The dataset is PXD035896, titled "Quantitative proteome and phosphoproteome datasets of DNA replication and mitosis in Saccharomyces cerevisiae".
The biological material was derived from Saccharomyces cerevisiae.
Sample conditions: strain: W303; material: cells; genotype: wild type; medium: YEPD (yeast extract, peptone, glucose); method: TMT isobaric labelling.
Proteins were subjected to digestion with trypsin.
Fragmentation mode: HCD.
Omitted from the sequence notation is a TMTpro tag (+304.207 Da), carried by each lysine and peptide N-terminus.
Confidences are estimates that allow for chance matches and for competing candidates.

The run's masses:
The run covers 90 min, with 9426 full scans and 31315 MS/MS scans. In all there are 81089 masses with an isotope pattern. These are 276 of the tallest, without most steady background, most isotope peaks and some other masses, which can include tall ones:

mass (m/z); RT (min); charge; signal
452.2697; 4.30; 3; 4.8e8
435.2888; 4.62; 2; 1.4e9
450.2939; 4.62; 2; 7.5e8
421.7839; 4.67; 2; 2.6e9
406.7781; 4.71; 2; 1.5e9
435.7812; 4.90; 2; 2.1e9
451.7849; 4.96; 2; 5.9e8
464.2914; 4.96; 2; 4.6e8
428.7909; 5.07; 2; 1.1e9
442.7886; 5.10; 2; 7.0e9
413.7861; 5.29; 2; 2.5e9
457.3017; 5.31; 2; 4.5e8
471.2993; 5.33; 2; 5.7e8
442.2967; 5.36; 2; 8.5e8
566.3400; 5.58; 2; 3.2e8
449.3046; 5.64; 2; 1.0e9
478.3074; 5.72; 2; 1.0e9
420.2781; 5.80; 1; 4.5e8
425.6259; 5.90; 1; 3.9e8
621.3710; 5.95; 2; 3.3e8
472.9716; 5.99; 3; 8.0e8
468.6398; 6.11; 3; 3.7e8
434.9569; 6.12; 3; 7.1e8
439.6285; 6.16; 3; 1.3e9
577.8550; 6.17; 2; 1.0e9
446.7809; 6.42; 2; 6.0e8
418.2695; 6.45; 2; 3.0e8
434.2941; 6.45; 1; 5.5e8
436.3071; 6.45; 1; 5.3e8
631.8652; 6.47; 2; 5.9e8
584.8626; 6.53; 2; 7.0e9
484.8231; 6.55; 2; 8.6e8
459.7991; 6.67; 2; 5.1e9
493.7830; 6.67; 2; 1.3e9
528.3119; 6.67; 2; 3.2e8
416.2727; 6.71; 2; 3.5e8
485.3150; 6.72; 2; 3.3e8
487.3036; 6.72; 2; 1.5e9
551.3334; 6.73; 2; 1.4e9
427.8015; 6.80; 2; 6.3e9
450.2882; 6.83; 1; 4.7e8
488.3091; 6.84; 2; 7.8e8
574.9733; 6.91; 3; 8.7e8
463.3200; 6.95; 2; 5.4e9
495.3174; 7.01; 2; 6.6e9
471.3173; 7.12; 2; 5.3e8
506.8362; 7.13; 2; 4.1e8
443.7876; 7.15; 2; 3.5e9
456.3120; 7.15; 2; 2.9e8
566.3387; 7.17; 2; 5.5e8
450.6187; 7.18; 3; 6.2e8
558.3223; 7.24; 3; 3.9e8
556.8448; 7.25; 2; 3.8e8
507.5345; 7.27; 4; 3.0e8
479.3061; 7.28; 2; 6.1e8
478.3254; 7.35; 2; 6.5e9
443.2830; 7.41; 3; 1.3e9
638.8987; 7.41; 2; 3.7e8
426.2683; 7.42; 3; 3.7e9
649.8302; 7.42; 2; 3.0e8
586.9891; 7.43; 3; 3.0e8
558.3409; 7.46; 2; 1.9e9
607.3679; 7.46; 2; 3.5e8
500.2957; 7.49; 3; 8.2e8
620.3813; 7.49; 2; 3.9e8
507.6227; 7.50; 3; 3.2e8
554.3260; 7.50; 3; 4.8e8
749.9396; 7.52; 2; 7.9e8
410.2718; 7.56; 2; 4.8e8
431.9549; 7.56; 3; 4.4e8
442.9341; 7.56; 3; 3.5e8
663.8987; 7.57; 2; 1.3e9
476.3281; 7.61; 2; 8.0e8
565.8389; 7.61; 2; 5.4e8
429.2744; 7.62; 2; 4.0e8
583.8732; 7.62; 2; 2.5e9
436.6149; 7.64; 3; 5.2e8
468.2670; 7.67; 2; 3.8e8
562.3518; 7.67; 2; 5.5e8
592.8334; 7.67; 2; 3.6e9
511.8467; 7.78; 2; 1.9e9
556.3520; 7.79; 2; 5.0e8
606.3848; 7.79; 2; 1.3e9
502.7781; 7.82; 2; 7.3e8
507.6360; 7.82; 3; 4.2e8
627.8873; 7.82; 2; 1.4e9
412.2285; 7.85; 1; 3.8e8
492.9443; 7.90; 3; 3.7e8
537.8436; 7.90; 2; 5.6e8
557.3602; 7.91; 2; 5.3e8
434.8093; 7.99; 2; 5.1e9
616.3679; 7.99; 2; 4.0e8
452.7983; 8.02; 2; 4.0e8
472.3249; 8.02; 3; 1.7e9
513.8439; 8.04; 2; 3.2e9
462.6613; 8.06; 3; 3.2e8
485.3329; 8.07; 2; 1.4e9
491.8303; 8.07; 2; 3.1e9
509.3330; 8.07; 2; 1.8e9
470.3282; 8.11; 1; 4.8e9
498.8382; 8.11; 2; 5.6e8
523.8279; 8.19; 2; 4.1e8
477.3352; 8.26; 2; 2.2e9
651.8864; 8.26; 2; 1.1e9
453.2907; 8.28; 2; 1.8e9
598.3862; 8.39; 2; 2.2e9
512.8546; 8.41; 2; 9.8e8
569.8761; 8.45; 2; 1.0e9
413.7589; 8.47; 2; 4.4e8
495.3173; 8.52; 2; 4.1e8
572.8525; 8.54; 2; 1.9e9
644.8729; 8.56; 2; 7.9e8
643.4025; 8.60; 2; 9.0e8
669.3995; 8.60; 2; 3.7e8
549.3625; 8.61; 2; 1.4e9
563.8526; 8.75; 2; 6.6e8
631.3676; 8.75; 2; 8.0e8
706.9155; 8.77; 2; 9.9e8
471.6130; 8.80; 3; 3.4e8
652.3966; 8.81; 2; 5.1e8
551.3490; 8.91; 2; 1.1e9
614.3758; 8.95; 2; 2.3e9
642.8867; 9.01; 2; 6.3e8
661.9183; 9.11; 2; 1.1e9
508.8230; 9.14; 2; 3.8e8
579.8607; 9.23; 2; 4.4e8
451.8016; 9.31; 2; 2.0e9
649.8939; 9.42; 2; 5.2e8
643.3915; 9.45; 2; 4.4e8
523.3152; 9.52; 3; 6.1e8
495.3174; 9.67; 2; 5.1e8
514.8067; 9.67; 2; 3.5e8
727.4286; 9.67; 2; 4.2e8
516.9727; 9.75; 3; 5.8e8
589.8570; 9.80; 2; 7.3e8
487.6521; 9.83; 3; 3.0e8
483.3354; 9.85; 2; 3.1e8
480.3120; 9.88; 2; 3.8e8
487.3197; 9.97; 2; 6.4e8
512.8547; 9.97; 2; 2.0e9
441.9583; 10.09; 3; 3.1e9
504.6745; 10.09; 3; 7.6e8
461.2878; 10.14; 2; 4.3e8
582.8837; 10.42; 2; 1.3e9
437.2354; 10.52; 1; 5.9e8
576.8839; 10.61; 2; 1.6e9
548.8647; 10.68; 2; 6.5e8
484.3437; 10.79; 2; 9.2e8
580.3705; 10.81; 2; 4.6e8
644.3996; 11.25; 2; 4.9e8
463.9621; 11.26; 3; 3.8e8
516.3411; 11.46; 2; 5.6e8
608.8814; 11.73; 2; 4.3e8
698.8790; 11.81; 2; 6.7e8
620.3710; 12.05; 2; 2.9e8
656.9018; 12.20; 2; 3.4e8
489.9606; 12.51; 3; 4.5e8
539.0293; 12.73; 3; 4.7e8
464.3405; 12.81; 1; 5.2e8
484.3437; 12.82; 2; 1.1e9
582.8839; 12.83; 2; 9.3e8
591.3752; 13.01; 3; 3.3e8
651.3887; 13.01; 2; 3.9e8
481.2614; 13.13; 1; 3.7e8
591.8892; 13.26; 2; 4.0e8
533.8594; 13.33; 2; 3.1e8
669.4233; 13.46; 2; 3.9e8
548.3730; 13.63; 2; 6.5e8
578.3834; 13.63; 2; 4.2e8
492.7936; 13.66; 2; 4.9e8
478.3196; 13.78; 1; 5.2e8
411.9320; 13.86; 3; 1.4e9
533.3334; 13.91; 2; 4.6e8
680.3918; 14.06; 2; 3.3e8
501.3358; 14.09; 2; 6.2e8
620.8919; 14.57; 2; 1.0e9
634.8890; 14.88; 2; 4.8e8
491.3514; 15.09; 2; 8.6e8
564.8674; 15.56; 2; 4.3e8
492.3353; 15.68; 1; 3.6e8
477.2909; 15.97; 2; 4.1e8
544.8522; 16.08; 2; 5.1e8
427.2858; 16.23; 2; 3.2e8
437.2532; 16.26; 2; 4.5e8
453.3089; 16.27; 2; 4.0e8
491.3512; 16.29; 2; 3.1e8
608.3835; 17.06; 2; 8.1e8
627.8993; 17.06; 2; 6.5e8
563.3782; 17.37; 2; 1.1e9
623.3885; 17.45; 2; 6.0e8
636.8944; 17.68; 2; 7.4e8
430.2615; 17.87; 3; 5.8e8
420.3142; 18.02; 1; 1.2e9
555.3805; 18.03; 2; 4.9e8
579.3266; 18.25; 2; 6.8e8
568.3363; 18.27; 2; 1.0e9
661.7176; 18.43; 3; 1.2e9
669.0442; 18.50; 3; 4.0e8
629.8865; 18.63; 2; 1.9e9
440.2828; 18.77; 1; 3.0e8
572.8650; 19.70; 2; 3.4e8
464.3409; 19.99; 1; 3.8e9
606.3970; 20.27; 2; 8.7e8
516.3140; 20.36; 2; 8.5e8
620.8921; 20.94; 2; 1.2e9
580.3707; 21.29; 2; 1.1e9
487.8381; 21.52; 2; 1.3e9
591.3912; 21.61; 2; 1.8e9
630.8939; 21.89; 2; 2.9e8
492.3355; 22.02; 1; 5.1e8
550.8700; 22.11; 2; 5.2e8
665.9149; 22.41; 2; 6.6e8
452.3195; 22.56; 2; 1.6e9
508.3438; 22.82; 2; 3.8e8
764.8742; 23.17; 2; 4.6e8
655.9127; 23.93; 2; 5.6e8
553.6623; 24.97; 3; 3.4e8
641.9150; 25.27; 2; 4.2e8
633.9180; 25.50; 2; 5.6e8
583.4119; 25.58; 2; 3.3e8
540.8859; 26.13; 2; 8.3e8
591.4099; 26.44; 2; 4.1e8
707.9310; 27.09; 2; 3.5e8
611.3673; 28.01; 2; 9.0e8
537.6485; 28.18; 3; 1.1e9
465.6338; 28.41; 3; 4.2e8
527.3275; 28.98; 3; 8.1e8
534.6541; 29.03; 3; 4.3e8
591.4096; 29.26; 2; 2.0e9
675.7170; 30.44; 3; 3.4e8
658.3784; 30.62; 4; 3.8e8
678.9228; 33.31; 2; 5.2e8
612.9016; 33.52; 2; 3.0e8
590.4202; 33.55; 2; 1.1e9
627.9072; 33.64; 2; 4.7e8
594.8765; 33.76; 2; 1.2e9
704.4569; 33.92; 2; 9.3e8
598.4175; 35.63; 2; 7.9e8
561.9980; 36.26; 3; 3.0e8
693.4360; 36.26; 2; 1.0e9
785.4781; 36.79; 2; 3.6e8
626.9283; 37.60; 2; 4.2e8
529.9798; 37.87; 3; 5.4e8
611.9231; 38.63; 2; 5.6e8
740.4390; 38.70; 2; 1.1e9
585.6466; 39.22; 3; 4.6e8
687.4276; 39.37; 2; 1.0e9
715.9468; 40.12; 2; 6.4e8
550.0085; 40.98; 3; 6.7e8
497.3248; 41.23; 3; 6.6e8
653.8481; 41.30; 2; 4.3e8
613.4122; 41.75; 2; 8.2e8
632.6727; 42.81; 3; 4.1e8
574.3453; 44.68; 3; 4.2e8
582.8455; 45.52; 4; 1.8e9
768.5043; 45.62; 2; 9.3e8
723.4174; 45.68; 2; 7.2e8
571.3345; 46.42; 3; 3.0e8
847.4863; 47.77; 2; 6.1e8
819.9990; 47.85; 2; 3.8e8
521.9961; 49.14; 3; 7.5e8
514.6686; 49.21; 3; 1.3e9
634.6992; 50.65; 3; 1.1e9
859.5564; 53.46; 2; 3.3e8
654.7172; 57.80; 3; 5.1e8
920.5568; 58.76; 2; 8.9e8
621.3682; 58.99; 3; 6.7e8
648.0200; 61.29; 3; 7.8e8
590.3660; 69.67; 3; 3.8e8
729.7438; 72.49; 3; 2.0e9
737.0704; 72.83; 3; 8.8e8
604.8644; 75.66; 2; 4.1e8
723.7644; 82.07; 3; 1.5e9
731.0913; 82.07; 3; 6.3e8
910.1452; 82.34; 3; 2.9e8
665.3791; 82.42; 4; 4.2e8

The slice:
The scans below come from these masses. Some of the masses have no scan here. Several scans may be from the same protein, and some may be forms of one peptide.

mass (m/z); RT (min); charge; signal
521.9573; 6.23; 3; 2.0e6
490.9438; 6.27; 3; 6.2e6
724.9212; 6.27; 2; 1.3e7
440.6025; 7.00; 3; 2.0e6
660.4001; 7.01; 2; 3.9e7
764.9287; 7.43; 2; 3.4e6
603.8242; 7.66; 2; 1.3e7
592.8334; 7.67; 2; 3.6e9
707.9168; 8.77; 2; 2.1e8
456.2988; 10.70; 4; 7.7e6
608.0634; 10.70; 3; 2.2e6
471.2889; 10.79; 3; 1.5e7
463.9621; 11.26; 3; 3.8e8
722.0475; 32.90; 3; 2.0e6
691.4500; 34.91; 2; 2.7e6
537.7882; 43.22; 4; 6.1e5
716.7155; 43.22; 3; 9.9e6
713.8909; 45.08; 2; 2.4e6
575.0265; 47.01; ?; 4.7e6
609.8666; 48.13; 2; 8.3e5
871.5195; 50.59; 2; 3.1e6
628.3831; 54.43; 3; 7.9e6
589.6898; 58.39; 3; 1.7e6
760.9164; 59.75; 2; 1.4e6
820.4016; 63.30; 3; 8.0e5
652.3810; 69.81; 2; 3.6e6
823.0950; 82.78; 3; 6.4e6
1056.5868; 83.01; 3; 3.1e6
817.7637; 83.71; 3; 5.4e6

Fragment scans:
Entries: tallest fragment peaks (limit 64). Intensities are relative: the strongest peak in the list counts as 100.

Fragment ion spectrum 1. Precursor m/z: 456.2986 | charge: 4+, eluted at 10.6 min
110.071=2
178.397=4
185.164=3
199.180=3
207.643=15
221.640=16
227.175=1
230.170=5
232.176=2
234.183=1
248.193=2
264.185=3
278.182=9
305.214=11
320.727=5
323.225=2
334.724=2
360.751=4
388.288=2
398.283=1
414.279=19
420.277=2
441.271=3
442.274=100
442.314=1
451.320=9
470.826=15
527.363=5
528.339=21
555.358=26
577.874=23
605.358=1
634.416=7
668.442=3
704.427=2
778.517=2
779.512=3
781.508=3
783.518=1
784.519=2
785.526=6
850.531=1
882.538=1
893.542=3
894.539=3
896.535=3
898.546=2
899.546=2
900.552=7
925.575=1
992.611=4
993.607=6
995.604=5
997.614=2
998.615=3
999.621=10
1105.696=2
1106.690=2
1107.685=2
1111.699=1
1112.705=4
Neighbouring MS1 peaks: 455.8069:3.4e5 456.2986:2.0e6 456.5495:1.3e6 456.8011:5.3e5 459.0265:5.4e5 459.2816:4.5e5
Assignment: HIIVDGKK
How sure: very high
Fragment ions:
mz,ion
110.071,imm. H
199.180,int. II-CO
221.640,b1++
227.175,int. II
278.182,b2++
305.214,intact tag
334.724,b3++
414.279,a1+
441.271,int. IIVD
442.274,b1+
442.314,y2++
451.320,y1+
470.826,y3++
527.363,a2+
528.339,y4++
555.358,b2+
577.874,y5++
605.358,int. DGK
634.416,y6++
668.442,b3+
704.427,int. VDGK
882.538,b5+

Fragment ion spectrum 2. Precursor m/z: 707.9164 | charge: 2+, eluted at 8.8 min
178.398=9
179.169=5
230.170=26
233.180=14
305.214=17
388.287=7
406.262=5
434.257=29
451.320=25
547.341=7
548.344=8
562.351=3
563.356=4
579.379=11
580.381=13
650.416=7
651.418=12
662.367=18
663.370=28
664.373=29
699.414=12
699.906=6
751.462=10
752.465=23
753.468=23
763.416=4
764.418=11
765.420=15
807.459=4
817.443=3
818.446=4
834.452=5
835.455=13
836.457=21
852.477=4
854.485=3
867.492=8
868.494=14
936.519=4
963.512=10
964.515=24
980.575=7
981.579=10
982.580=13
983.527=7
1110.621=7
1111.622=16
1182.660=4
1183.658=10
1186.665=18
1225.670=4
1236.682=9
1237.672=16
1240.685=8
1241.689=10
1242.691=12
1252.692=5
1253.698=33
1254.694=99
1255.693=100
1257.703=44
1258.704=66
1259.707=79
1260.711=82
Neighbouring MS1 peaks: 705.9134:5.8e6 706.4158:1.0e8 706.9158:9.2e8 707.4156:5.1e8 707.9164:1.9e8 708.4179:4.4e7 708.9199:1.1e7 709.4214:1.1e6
Assignment: ELDTAQK as its M+2 isotope
How sure: high
Fragment ions:
mz,ion
305.214,intact tag
406.262,a1+
434.257,b1+
451.320,y1+
547.341,b2+
548.344,b2+ iso1
562.351,y2-NH3+
563.356,y2-NH3+ iso1
579.379,y2+
580.381,y2+ iso1
650.416,y3+
651.418,y3+ iso1
662.367,b3+
663.370,b3+ iso1
664.373,b3+ iso2
751.462,y4+
752.465,y4+ iso1
753.468,y4+ iso2
763.416,b4+
764.418,b4+ iso1
765.420,b4+ iso2
834.452,b5+
835.455,b5+ iso1
836.457,b5+ iso2

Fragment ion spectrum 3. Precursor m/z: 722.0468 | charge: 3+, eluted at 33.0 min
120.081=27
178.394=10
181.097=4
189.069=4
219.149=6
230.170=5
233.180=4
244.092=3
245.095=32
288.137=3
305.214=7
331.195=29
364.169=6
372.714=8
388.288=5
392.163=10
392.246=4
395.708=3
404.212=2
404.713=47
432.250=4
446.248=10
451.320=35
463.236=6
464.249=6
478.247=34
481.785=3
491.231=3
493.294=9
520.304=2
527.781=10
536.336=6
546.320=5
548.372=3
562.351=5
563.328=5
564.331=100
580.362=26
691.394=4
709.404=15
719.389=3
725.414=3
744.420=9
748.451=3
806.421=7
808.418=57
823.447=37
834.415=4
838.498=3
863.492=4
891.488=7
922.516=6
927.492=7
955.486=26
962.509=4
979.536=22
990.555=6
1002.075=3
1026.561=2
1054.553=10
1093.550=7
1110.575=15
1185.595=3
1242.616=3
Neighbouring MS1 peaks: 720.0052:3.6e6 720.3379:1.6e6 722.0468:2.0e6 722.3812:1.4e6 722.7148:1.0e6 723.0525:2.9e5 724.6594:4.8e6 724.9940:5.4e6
Assignment: STAPM[Oxidation]FVMGVNEEK
How sure: very high
Fragment ions:
mz,ion
120.081,imm. F
189.069,int. MG
244.092,int. NE
245.095,int. PM[Oxidation]
288.137,int. VMG
305.214,intact tag
392.163,int. PM[Oxidation]F
392.246,b1+
451.320,y1+
491.231,int. PM[Oxidation]FV
493.294,b2+
536.336,a3+
546.320,b3-H2O+
562.351,y2-H2O+
564.331,b3+
580.362,y2+
691.394,y3-H2O+
709.404,y3+
744.420,b5-CH4SO+
806.421,y4-NH3+
808.418,b5+
823.447,y4+
891.488,b6-CH4SO+
922.516,y5+
927.492,a6+
955.486,b6+
962.509,y6-NH3+
979.536,y6+
990.555,b7-CH4SO+
1026.561,a7+
1054.553,b7+
1093.550,y7-NH3+
1110.575,y7+
1185.595,b8+
1242.616,b9+

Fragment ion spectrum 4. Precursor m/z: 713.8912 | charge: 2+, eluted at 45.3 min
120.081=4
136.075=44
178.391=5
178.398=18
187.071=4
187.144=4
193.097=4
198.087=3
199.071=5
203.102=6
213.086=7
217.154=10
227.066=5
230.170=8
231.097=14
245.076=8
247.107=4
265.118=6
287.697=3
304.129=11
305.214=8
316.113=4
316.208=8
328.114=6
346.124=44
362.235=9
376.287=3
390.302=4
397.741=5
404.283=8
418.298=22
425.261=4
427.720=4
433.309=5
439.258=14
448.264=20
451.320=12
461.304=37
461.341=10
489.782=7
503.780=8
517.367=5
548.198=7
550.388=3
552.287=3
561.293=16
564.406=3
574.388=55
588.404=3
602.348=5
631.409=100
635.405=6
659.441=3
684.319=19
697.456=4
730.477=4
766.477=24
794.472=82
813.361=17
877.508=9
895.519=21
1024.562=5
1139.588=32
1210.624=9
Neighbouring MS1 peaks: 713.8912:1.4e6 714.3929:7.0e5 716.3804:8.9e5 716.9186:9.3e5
Assignment: GVLGYTEDAVV
How sure: very high
Fragment ions:
mz,ion
136.075,imm. Y
187.071,int. DA
203.102,int. TE-CO
213.086,int. TE-H2O
217.154,y2+
227.066,int. ED-H2O
231.097,int. TE
245.076,int. ED
247.107,int. YT-H2O
265.118,int. YT
305.214,intact tag
316.113,int. EDA
328.114,int. TED-H2O
346.124,int. TED
362.235,b1+
433.309,a2+
461.304,b2+
574.388,b3+
631.409,b4+
766.477,a5+
794.472,b5+
877.508,b6-H2O+
895.519,b6+
1024.562,b7+
1139.588,b8+
1210.624,b9+

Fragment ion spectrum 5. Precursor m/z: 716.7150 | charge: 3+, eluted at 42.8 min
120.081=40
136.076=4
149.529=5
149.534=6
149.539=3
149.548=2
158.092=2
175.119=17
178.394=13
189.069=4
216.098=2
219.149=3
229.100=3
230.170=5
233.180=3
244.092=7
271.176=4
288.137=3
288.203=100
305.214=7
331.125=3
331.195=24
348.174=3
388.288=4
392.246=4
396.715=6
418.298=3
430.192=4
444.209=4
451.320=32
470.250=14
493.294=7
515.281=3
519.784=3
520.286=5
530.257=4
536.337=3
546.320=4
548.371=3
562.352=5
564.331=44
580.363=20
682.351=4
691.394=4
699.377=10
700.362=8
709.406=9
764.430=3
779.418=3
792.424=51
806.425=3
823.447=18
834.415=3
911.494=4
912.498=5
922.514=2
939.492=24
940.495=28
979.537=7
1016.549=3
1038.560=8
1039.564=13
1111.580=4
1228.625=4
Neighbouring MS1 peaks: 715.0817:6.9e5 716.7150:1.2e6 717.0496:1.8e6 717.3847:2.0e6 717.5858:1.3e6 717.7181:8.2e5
Compared with scan 3, the neutral mass is about 16.00 Da lighter. Shared peaks include that scan's b2+, b3+, y1+, y2+, y3+, y4+, y5+ and y6+. Moved by the same mass: that scan's b5+ to 792.424, b6+ to 939.492, b7+ to 1038.560.
Assignment: STAPMFVMGVNEEK
How sure: very high
Fragment ions:
mz,ion
120.081,imm. F
189.069,int. MG
216.098,int. NE-CO
229.100,int. PM
244.092,int. NE
288.137,int. VMG
305.214,intact tag
392.246,b1+
451.320,y1+
493.294,b2+
536.337,a3+
546.320,b3-H2O+
562.352,y2-H2O+
564.331,b3+
580.363,y2+
691.394,y3-H2O+
709.406,y3+
764.430,a5+
792.424,b5+
806.425,y4-NH3+
823.447,y4+
911.494,a6+
922.514,y5+
939.492,b6+
940.495,b6+ iso1
979.537,y6+
1038.560,b7+

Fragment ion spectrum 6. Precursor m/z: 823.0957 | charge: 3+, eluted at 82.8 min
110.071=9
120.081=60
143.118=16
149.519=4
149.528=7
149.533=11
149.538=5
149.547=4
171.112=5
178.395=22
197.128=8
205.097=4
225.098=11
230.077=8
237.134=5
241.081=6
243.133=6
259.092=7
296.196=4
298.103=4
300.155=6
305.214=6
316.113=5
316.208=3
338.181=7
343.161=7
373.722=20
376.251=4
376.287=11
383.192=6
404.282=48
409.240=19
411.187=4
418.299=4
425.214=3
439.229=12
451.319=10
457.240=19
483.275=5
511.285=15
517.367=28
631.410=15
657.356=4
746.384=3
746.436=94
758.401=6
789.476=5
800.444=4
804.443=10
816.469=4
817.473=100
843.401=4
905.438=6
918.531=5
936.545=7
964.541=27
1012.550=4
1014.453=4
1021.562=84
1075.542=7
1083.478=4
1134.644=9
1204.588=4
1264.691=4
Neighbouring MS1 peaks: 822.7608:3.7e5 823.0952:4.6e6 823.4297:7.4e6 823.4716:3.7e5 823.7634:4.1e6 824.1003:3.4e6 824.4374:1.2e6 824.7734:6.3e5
Assignment: VINDAFGIEEGLM[Oxidation]TTVHSLT
How sure: very high
Fragment ions:
mz,ion
110.071,imm. H
120.081,imm. F
143.118,int. GI-CO
171.112,int. GI
205.097,int. FG
225.098,int. HS
230.077,int. ND
237.134,int. VH
241.081,int. EE-H2O
243.133,int. IE
259.092,int. EE
298.103,int. EEG-H2O
300.155,int. GIE
305.214,intact tag
316.113,int. EEG
338.181,int. TVH
343.161,int. IND
376.287,a1+
404.282,b1+
425.214,int. TVHS
439.229,y4-H2O+
457.240,y4+
517.367,b2+
631.410,b3+
657.356,y6+
746.436,b4+
758.401,y7+
789.476,a5+
800.444,b5-NH3+
817.473,b5+
905.438,y8+
936.545,a6+
964.541,b6+
1021.562,b7+
1075.542,y10+
1134.644,b8+
1204.588,y11+

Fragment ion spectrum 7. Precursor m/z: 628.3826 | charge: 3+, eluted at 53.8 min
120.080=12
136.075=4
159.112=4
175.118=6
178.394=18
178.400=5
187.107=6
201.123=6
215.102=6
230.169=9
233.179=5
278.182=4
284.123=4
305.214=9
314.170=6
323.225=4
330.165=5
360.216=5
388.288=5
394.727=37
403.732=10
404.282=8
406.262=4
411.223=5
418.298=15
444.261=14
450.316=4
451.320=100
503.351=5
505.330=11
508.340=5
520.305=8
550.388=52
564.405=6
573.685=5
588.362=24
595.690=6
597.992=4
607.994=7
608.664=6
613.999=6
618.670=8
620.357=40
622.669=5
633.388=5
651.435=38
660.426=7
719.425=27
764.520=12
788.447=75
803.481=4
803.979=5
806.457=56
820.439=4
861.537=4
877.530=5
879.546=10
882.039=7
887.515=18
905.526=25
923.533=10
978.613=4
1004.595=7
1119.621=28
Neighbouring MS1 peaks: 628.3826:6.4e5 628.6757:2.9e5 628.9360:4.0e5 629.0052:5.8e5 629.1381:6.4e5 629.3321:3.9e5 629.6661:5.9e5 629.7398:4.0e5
Assignment: TVDVSVVDLTVK
How sure: very high
Fragment ions:
mz,ion
159.112,int. VS-CO
187.107,int. VS
201.123,int. TV
215.102,int. VD
305.214,intact tag
314.170,int. VDV
330.165,int. DLT
406.262,b1+
451.320,y1+
505.330,b2+
550.388,y2+
620.357,b3+
651.435,y3+
719.425,b4+
764.520,y4+
788.447,b5-H2O+
806.457,b5+
861.537,y5-H2O+
877.530,a6+
879.546,y5+
887.515,b6-H2O+
905.526,b6+
978.613,y6+
1004.595,b7+
1119.621,b8+

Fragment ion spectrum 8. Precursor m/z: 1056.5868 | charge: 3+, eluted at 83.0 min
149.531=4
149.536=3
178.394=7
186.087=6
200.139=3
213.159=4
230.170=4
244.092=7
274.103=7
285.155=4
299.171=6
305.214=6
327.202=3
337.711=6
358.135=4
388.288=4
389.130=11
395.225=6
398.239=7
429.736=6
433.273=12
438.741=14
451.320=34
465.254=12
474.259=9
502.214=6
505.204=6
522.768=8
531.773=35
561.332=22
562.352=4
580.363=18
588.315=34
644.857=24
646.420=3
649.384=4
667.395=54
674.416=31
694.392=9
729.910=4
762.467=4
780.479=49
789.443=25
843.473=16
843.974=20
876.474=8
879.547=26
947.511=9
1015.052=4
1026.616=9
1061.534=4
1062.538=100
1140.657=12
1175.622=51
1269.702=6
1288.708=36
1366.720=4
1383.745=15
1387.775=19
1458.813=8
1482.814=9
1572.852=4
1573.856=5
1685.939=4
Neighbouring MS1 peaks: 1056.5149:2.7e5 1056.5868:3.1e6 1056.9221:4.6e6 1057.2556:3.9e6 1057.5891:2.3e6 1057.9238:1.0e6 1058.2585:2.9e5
Assignment: QQIDSADLLVANLVNENFVLSEK
How sure: very high
Fragment ions:
mz,ion
186.087,int. AN
213.159,int. LV
244.092,int. NE
274.103,int. DSA
285.155,int. VAN
299.171,int. ANL
305.214,intact tag
327.202,int. NLV
358.135,int. NEN
389.130,int. DSAD
398.239,int. LVAN
433.273,b1+
451.320,y1+
505.204,int. NENF
561.332,b2+
562.352,y2-H2O+
580.363,y2+
646.420,a3+
649.384,y3-H2O+
667.395,y3+
674.416,b3+
762.467,y4-H2O+
780.479,y4+
789.443,b4+
876.474,b5+
879.547,y5+
947.511,b6+
1026.616,y6+
1062.538,b7+
1140.657,y7+
1175.622,b8+
1269.702,y8+
1288.708,b9+
1366.720,y9-NH3+
1383.745,y9+
1387.775,b10+
1458.813,b11+
1482.814,y10+
1572.852,b12+
1573.856,b12+ iso1
1685.939,b13+

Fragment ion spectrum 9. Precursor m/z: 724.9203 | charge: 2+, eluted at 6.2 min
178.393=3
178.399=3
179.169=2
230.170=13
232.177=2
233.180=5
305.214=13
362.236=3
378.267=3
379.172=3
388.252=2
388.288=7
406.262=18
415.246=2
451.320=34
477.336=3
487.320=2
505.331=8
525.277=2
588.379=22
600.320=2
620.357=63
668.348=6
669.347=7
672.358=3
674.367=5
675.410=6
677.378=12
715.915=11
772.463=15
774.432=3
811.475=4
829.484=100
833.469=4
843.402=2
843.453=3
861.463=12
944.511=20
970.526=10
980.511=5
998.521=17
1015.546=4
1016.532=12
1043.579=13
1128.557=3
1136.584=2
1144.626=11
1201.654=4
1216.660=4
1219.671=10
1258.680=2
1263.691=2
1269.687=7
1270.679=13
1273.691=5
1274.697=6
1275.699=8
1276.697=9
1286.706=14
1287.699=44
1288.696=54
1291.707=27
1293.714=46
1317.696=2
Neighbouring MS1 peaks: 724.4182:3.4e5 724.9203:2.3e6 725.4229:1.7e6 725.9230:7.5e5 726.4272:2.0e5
Assignment: TVDGPSHK
How sure: very high
Fragment ions:
mz,ion
305.214,intact tag
378.267,a1+
379.172,int. GPSH
406.262,b1+
415.246,y5++
451.320,y1+
477.336,a2+
487.320,b2-H2O+
505.331,b2+
588.379,y2+
620.357,b3+
675.410,y3+
677.378,b4+
715.915,parent-H2O++
772.463,y4+
774.432,b5+
811.475,y5-H2O+
829.484,y5+
833.469,a6+
843.453,b6-H2O+
861.463,b6+
944.511,y6+
970.526,a7+
980.511,b7-H2O+
998.521,b7+
1043.579,y7+

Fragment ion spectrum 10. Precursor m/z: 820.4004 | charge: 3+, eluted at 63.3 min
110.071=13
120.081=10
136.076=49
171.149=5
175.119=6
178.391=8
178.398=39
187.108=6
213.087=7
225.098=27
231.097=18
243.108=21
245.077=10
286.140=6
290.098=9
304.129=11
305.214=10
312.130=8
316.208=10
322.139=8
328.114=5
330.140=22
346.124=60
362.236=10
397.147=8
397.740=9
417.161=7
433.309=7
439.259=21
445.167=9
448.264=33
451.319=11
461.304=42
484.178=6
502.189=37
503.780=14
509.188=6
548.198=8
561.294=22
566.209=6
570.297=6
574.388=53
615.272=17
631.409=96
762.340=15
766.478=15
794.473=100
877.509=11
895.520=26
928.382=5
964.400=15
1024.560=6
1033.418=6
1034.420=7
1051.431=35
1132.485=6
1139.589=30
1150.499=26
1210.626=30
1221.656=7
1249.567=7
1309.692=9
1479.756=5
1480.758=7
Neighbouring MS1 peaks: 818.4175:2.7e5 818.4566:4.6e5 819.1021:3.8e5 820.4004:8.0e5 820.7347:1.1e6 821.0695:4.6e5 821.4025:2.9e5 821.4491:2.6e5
Compared with scan 4, the neutral mass is about 1032.41 Da heavier. Recurring here: scan 4's b2+, b3+, b4+, b5+, b6+, b7+, b8+ and b9+. Moved by the same mass: scan 4's y2+ to 1249.567 (y12+ here).
Assignment: GVLGYTEDAVVSSDFLGDSHS
How sure: very high
Fragment ions:
mz,ion
110.071,imm. H
120.081,imm. F
136.076,imm. Y
187.108,int. VS
213.087,int. TE-H2O
225.098,y2-H2O+
231.097,int. TE
243.108,y2+
245.077,int. ED
286.140,int. DAV
290.098,int. SSD
304.129,int. GYT-H2O
305.214,intact tag
312.130,y3-H2O+
322.139,int. GYT
328.114,int. TED-H2O
330.140,y3+
346.124,int. TED
362.236,b1+
397.147,int. GDSH
417.161,int. TEDA
433.309,a2+
445.167,y4+
461.304,b2+
484.178,y5-H2O+
502.189,y5+
509.188,int. YTED
574.388,b3+
615.272,y6+
631.409,b4+
762.340,y7+
766.478,a5+
794.473,b5+
877.509,b6-H2O+
895.520,b6+
964.400,y9+
1024.560,b7+
1033.418,y10-H2O+
1034.420,y10-H2O+ iso1
1051.431,y10+
1132.485,y11-H2O+
1139.589,b8+
1150.499,y11+
1210.626,b9+
1249.567,y12+
1309.692,b10+

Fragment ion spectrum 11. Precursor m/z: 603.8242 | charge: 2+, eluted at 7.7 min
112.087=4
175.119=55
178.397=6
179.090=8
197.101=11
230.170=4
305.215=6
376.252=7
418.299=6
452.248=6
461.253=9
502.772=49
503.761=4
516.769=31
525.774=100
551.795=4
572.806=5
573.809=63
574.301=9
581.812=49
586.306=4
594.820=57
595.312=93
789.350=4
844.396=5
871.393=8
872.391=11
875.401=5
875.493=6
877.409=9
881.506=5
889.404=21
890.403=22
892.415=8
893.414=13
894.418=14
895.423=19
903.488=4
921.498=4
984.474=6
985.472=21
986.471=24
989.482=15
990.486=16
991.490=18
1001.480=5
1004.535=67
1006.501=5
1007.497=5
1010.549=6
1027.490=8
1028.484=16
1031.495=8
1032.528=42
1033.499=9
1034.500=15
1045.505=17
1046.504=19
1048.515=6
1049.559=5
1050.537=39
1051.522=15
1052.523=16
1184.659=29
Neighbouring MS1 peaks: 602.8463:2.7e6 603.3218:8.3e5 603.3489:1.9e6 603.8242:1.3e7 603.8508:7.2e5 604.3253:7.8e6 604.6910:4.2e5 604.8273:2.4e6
Assignment: not identified

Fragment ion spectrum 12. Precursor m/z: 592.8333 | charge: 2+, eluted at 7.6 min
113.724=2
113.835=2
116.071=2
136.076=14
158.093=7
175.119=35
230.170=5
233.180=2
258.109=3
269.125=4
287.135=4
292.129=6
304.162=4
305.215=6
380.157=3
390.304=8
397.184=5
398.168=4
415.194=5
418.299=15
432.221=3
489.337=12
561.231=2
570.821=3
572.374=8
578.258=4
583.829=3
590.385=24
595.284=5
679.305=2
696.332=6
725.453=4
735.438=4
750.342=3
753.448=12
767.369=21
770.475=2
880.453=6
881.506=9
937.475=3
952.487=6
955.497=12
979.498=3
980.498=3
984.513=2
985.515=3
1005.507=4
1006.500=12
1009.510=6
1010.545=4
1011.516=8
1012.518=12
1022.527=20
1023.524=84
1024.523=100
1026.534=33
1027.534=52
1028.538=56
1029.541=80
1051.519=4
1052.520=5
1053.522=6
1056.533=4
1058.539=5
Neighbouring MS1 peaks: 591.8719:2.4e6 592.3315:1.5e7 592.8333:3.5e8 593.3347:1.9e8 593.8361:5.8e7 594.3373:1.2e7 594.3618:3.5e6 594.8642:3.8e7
Assignment: IATYQER
How sure: very high
Fragment ions:
mz,ion
136.076,imm. Y
158.093,y1-NH3+
175.119,y1+
287.135,y2-NH3+
304.162,y2+
305.215,intact tag
390.304,a1+
415.194,y3-NH3+
418.299,b1+
432.221,y3+
489.337,b2+
572.374,b3-H2O+
578.258,y4-NH3+
583.829,parent-H2O++
590.385,b3+
595.284,y4+
679.305,y5-NH3+
696.332,y5+
725.453,a4+
735.438,b4-H2O+
750.342,y6-NH3+
753.448,b4+
767.369,y6+
881.506,b5+
1010.545,b6+

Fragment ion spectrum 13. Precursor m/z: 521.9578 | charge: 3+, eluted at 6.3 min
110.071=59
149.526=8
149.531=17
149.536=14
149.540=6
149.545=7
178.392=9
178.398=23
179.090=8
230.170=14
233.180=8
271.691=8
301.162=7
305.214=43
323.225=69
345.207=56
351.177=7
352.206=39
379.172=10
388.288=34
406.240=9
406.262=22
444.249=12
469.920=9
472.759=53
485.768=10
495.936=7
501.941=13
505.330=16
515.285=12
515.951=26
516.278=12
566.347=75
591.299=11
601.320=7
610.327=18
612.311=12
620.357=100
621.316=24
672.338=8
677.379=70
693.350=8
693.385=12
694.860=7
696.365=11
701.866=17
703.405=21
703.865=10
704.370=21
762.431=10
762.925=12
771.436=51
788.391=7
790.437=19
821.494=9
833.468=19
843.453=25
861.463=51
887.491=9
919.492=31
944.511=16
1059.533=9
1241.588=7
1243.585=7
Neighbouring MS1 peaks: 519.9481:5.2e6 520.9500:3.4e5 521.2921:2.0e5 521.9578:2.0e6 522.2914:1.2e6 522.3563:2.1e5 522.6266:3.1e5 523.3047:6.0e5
Relative to scan 9, this peptide measures about 115.03 Da heavier. Recurring here: scan 9's b1+, b2+, b3+, b4+ and b6+. Moved by the same mass: that scan's y1+ to 566.347 (y2+ here), y2+ to 703.405 (y3+ here), y3+ to 790.437 (y4+ here), y4+ to 887.491 (y5+ here), y5+ to 944.511 (y6+ here).
Assignment: TVDGPSHKD
How sure: very high
Fragment ions:
mz,ion
110.071,imm. H
305.214,intact tag
352.206,y3++
379.172,int. GPSH
406.262,b1+
444.249,y5++
472.759,y6++
505.330,b2+
515.951,parent-H2O+++
516.278,parent-NH3+++
566.347,y2+
620.357,b3+
677.379,b4+
703.405,y3+
790.437,y4+
833.468,a6+
843.453,b6-H2O+
861.463,b6+
887.491,y5+
944.511,y6+
1059.533,y7+

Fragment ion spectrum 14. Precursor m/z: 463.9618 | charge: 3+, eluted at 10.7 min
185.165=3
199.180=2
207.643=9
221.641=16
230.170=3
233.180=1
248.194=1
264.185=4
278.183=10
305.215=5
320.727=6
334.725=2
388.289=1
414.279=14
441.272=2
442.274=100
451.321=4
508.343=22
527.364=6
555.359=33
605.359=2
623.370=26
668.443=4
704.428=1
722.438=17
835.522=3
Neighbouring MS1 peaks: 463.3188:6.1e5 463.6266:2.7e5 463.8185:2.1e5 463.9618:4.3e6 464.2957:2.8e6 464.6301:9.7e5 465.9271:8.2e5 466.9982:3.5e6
Relative to scan 1, this peptide measures about 432.30 Da lighter. The peaks in common include scan 1's b1+, b1++, b2+, b2++, b3+, b3++ and y1+.
Assignment: HIIVDGK
How sure: very high
Fragment ions:
mz,ion
221.641,b1++
278.183,b2++
305.215,intact tag
334.725,b3++
414.279,a1+
441.272,int. IIVD
442.274,b1+
451.321,y1+
508.343,y2+
527.364,a2+
555.359,b2+
605.359,y3-H2O+
623.370,y3+
668.443,b3+
704.428,y4-H2O+
722.438,y4+
835.522,y5+

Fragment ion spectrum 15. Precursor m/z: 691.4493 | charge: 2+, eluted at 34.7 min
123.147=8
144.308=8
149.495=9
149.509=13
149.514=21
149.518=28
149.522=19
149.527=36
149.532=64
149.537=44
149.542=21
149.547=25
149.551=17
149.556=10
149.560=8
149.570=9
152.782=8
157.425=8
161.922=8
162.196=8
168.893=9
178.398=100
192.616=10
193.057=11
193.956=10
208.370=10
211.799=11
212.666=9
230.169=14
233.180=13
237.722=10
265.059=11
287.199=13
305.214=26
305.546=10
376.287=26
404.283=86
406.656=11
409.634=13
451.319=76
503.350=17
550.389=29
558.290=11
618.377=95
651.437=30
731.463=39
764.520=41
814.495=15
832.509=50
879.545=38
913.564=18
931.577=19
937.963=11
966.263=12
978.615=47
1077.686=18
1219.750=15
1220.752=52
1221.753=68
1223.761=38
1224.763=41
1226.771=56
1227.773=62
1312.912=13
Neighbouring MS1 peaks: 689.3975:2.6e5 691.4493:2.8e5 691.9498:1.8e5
Relative to scan 7, the neutral mass is about 501.24 Da lighter. Shared peaks include that scan's y1+, y2+, y3+, y4+, y5+ and y6+. Shifted by that mass: scan 7's b6+ to 404.283 (b1+ here), b7+ to 503.350 (b2+ here), b8+ to 618.377 (b3+ here).
Assignment: VVDLTVK
How sure: very high
Fragment ions:
mz,ion
305.214,intact tag
376.287,a1+
404.283,b1+
451.319,y1+
503.350,b2+
550.389,y2+
618.377,b3+
651.437,y3+
731.463,b4+
764.520,y4+
814.495,b5-H2O+
832.509,b5+
879.545,y5+
913.564,b6-H2O+
931.577,b6+
978.615,y6+

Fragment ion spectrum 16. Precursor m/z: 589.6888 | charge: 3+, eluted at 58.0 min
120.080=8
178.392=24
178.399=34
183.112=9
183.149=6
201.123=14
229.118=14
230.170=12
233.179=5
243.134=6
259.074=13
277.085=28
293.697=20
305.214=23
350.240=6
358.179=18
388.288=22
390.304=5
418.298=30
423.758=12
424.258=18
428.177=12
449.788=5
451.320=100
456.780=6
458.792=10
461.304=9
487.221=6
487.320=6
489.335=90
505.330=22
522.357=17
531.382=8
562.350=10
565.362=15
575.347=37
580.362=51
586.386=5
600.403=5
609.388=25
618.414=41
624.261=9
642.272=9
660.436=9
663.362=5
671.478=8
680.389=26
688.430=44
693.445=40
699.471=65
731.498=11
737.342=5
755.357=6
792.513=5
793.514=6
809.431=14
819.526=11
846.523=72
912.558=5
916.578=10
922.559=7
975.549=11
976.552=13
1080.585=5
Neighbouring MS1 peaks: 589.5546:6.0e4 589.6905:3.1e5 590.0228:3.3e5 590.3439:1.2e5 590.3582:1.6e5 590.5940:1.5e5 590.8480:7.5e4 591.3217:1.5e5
Assignment: LAPIM[Oxidation]EVLEK
How sure: very high
Fragment ions:
mz,ion
201.123,int. EV-CO
229.118,int. EV
243.134,int. LE
259.074,int. M[Oxidation]E-H2O
277.085,int. M[Oxidation]E
305.214,intact tag
358.179,int. PIM[Oxidation]
390.304,a1+
418.298,b1+
451.320,y1+
487.221,int. PIM[Oxidation]E
489.335,b2+
562.350,y2-H2O+
580.362,y2+
586.386,b3+
671.478,a4+
693.445,y3+
699.471,b4+
792.513,y4+
975.549,b6+
976.552,b6+ iso1

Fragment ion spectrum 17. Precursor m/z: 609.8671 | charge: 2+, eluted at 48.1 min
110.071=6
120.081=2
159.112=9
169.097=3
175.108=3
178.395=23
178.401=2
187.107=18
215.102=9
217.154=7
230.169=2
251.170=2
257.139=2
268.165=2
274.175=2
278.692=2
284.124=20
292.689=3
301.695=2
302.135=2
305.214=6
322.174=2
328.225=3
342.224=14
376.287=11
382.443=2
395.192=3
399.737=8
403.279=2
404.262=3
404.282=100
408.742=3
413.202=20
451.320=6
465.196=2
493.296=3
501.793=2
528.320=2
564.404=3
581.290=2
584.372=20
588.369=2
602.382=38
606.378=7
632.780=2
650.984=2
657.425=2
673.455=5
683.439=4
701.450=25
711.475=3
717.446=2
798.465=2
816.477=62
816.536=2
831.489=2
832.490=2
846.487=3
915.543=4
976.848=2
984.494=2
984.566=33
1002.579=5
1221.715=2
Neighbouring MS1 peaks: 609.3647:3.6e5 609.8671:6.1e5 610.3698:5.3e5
Assignment: VPTVDVSVV
How sure: very high
Fragment ions:
mz,ion
159.112,int. VS-CO
169.097,int. VS-H2O
187.107,int. VS
215.102,int. VD
217.154,y2+
284.124,int. DVS-H2O
302.135,int. DVS
305.214,intact tag
376.287,a1+
404.282,b1+
413.202,int. PTVD
584.372,b3-H2O+
602.382,b3+
673.455,a4+
683.439,b4-H2O+
701.450,b4+
798.465,b5-H2O+
816.477,b5+
915.543,b6+
984.566,b7-H2O+
1002.579,b7+

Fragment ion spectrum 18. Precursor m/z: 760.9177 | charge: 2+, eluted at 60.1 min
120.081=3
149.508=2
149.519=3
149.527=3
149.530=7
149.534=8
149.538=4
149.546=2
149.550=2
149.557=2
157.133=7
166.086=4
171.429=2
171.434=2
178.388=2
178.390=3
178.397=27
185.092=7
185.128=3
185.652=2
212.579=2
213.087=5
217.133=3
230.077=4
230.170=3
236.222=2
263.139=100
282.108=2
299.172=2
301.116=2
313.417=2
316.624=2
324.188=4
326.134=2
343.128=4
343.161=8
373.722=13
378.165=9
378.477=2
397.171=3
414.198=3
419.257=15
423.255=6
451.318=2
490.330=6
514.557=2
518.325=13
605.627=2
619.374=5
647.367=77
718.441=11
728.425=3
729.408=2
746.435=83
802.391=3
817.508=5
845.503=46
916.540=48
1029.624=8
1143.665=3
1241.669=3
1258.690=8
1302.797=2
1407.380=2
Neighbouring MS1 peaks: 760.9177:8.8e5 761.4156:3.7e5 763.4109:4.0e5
Assignment: NVEVVALNDPF
How sure: very high
Fragment ions:
mz,ion
120.081,imm. F
157.133,int. AL-CO
166.086,y1+
185.092,int. DP-CO
185.128,int. AL
213.087,int. DP
230.077,int. ND
263.139,y2+
299.172,int. ALN
343.161,int. LND
378.165,y3+
414.198,int. ALND
419.257,b1+
490.330,a2+
518.325,b2+
619.374,a3+
647.367,b3+
718.441,a4+
728.425,b4-H2O+
729.408,b4-NH3+
746.435,b4+
817.508,a5+
845.503,b5+
916.540,b6+
1029.624,b7+
1143.665,b8+
1241.669,b9-NH3+
1258.690,b9+

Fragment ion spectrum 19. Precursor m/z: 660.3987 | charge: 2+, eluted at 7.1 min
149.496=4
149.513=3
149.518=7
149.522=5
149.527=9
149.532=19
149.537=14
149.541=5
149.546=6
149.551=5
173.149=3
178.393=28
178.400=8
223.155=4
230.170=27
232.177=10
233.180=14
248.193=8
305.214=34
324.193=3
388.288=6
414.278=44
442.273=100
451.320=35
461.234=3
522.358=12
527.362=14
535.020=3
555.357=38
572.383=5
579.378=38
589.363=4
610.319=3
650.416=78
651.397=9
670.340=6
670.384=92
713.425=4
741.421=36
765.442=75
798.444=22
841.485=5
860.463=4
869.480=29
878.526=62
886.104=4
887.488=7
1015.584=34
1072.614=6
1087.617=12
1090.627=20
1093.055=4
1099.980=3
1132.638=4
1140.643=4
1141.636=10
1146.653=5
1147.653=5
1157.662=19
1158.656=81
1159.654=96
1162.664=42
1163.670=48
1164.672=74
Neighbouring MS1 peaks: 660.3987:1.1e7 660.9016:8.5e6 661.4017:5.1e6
Assignment: HIDAGAK
How sure: very high
Fragment ions:
mz,ion
305.214,intact tag
414.278,a1+
442.273,b1+
451.320,y1+
522.358,y2+
527.362,a2+
555.357,b2+
579.378,y3+
650.416,y4+
651.397,parent-H2O++
670.384,b3+
713.425,a4+
741.421,b4+
765.442,y5+
798.444,b5+
841.485,a6+
869.480,b6+
878.526,y6+

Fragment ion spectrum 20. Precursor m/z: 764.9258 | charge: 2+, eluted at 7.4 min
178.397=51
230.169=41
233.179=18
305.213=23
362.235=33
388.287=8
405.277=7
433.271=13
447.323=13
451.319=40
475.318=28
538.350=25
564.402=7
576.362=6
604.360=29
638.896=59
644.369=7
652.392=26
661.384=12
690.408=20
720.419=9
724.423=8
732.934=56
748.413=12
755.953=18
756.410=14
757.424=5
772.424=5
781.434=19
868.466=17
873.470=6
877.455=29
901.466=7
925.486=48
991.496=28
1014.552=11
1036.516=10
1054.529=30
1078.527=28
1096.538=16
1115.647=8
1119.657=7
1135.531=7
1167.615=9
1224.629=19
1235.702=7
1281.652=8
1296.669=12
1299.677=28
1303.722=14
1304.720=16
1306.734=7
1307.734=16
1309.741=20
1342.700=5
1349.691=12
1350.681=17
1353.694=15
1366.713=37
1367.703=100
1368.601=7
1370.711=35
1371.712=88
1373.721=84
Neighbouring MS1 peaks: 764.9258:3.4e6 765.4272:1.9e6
Assignment: GIEGSENSK
How sure: very high
Fragment ions:
mz,ion
305.213,intact tag
362.235,b1+
447.323,a2+
451.319,y1+
475.318,b2+
538.350,y2+
576.362,a3+
604.360,b3+
652.392,y3+
661.384,b4+
720.419,a5+
748.413,b5+
756.410,parent-NH3++
781.434,y4+
868.466,y5+
877.455,b6+
925.486,y6+
991.496,b7+
1036.516,y7-H2O+
1054.529,y7+
1078.527,b8+
1167.615,y8+

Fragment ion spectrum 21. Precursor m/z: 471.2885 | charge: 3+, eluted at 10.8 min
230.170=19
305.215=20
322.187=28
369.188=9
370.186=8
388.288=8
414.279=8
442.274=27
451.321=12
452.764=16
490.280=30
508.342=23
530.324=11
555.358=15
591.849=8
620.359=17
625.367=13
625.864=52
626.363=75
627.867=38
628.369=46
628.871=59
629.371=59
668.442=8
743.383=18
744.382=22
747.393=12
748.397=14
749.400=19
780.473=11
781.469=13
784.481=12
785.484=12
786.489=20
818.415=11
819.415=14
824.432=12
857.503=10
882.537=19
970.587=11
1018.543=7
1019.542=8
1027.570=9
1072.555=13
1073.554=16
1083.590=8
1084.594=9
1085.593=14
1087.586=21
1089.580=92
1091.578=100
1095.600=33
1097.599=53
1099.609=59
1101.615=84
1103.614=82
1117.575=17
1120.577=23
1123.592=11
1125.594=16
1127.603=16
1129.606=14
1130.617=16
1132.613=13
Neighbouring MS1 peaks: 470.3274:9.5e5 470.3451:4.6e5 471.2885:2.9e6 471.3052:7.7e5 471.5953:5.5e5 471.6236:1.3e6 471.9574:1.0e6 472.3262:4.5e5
Assignment: HIIVDGK + a sodium ion in place of a proton (+21.982 Da) (site open)
How sure: low
Fragment ions:
mz,ion
305.215,intact tag
414.279,a1+
442.274,b1+
451.321,y1+
452.764,b5++
508.342,y2+
555.358,b2+
668.442,b3+
857.503,y5+
970.587,y6+

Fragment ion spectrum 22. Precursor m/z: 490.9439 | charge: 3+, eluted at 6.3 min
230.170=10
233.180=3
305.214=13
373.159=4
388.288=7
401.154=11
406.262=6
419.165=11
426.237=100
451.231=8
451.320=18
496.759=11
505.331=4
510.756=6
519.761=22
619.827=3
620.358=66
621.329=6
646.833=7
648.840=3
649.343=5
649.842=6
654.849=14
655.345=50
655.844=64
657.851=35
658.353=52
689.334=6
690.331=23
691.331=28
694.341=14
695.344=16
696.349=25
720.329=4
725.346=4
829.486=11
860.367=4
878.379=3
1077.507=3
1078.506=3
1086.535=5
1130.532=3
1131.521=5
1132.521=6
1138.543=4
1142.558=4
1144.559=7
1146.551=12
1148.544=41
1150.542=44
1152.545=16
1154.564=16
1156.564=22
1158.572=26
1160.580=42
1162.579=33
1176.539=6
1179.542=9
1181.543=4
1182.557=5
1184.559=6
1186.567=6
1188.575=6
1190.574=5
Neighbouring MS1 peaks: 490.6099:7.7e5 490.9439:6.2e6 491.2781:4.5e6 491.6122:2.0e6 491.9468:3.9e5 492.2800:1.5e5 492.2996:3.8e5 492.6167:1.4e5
Assignment: not identified

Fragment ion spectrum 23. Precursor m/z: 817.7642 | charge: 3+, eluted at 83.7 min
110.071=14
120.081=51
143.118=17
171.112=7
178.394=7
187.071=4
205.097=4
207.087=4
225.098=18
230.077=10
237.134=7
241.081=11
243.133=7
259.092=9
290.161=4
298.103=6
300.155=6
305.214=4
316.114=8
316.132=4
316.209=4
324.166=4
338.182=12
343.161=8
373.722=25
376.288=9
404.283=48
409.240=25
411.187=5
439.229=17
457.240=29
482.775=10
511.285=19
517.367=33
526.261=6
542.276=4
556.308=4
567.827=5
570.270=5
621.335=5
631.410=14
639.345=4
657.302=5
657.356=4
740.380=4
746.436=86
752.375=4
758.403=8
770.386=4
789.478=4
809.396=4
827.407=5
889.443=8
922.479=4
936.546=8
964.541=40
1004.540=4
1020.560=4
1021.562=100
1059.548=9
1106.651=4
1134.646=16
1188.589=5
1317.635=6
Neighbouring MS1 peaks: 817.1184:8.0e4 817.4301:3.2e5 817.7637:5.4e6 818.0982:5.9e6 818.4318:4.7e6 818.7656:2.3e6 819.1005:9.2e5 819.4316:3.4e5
Compared with scan 6, this peptide measures about 15.99 Da lighter. The peaks in common include that scan's b3+, b4+, b6+, b7+, b8+, y4+, y6+ and y7+. Shifted by that mass: that scan's y8+ to 889.443, y10+ to 1059.548, y11+ to 1188.589.
Assignment: VINDAFGIEEGLMTTVHSLT
How sure: very high
Fragment ions:
mz,ion
110.071,imm. H
120.081,imm. F
143.118,int. GI-CO
171.112,int. GI
187.071,int. DA
205.097,int. FG
207.087,int. HS-H2O
225.098,int. HS
230.077,int. ND
237.134,int. VH
241.081,int. EE-H2O
243.133,int. IE
259.092,int. EE
298.103,int. EEG-H2O
300.155,int. GIE
305.214,intact tag
316.114,int. EEG
324.166,int. VHS
338.182,int. TVH
343.161,int. IND
376.288,a1+
404.283,b1+
439.229,y4-H2O+
457.240,y4+
517.367,b2+
556.308,y5+
631.410,b3+
639.345,y6-H2O+
657.356,y6+
746.436,b4+
758.403,y7+
889.443,y8+
936.546,a6+
964.541,b6+
1004.540,b7-NH3+
1021.562,b7+
1059.548,y10+
1106.651,a8+
1134.646,b8+
1188.589,y11+
1317.635,y12+

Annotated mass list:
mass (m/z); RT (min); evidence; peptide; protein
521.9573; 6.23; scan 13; TVDGPSHKD; TDH3 (or a close relative)
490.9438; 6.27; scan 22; unknown; -
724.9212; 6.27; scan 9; TVDGPSHK; TDH3 (or a close relative)
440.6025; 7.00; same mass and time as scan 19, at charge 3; HIDAGAK; TDH3 (or a close relative)
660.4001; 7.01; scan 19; HIDAGAK; TDH3 (or a close relative)
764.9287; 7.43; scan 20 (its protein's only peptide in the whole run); GIEGSENSK; LDB7 (rests on one peptide)
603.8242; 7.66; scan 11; unknown; -
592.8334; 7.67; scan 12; IATYQER; TDH3 (or a close relative)
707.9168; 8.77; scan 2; ELDTAQK as its M+2 isotope; TDH3 (or a close relative)
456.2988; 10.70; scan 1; HIIVDGKK; TDH3
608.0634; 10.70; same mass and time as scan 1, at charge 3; HIIVDGKK; TDH3
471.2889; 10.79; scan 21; HIIVDGK plus a sodium ion in place of a proton (+21.982 Da), site not determined (only a guess); TDH3, if the peptide is right
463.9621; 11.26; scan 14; HIIVDGK; TDH3
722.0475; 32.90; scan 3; STAPM[Oxidation]FVMGVNEEK; TDH3 (or a close relative)
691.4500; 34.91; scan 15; VVDLTVK; TDH3 (or a close relative)
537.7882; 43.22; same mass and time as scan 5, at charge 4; STAPMFVMGVNEEK; TDH3 (or a close relative)
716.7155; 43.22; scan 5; STAPMFVMGVNEEK; TDH3 (or a close relative)
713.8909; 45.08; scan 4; GVLGYTEDAVV; TDH3 (or a close relative)
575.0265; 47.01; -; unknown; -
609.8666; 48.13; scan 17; VPTVDVSVV; TDH3 (or a close relative)
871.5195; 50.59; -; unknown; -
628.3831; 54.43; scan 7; TVDVSVVDLTVK; TDH3 (or a close relative)
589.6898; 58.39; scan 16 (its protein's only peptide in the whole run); LAPIM[Oxidation]EVLEK; NTC20 (rests on one peptide)
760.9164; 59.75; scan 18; NVEVVALNDPF; TDH3 (or a close relative)
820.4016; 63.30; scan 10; GVLGYTEDAVVSSDFLGDSHS; TDH3
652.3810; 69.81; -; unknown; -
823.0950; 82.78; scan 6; VINDAFGIEEGLM[Oxidation]TTVHSLT; TDH3
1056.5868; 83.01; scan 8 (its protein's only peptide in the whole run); QQIDSADLLVANLVNENFVLSEK; CSM1 (rests on one peptide)
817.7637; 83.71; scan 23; VINDAFGIEEGLMTTVHSLT; TDH3

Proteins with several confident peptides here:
- Scans 1, 2, 3, 4, 5, 6, 7, 9, 10, 12, 13, 14, 15, 17, 18, 19 and 23: 15 peptides of Glyceraldehyde-3-phosphate dehydrogenase 3 (TDH3, P00359). These scans cover residues 25-35, 64-78, 102-115, 124-137, 161-180, 185-193, 233-246 and 270-290 of its 332 residues. 11 of the peptides could also come from a close relative. Scan 21 may belong here too.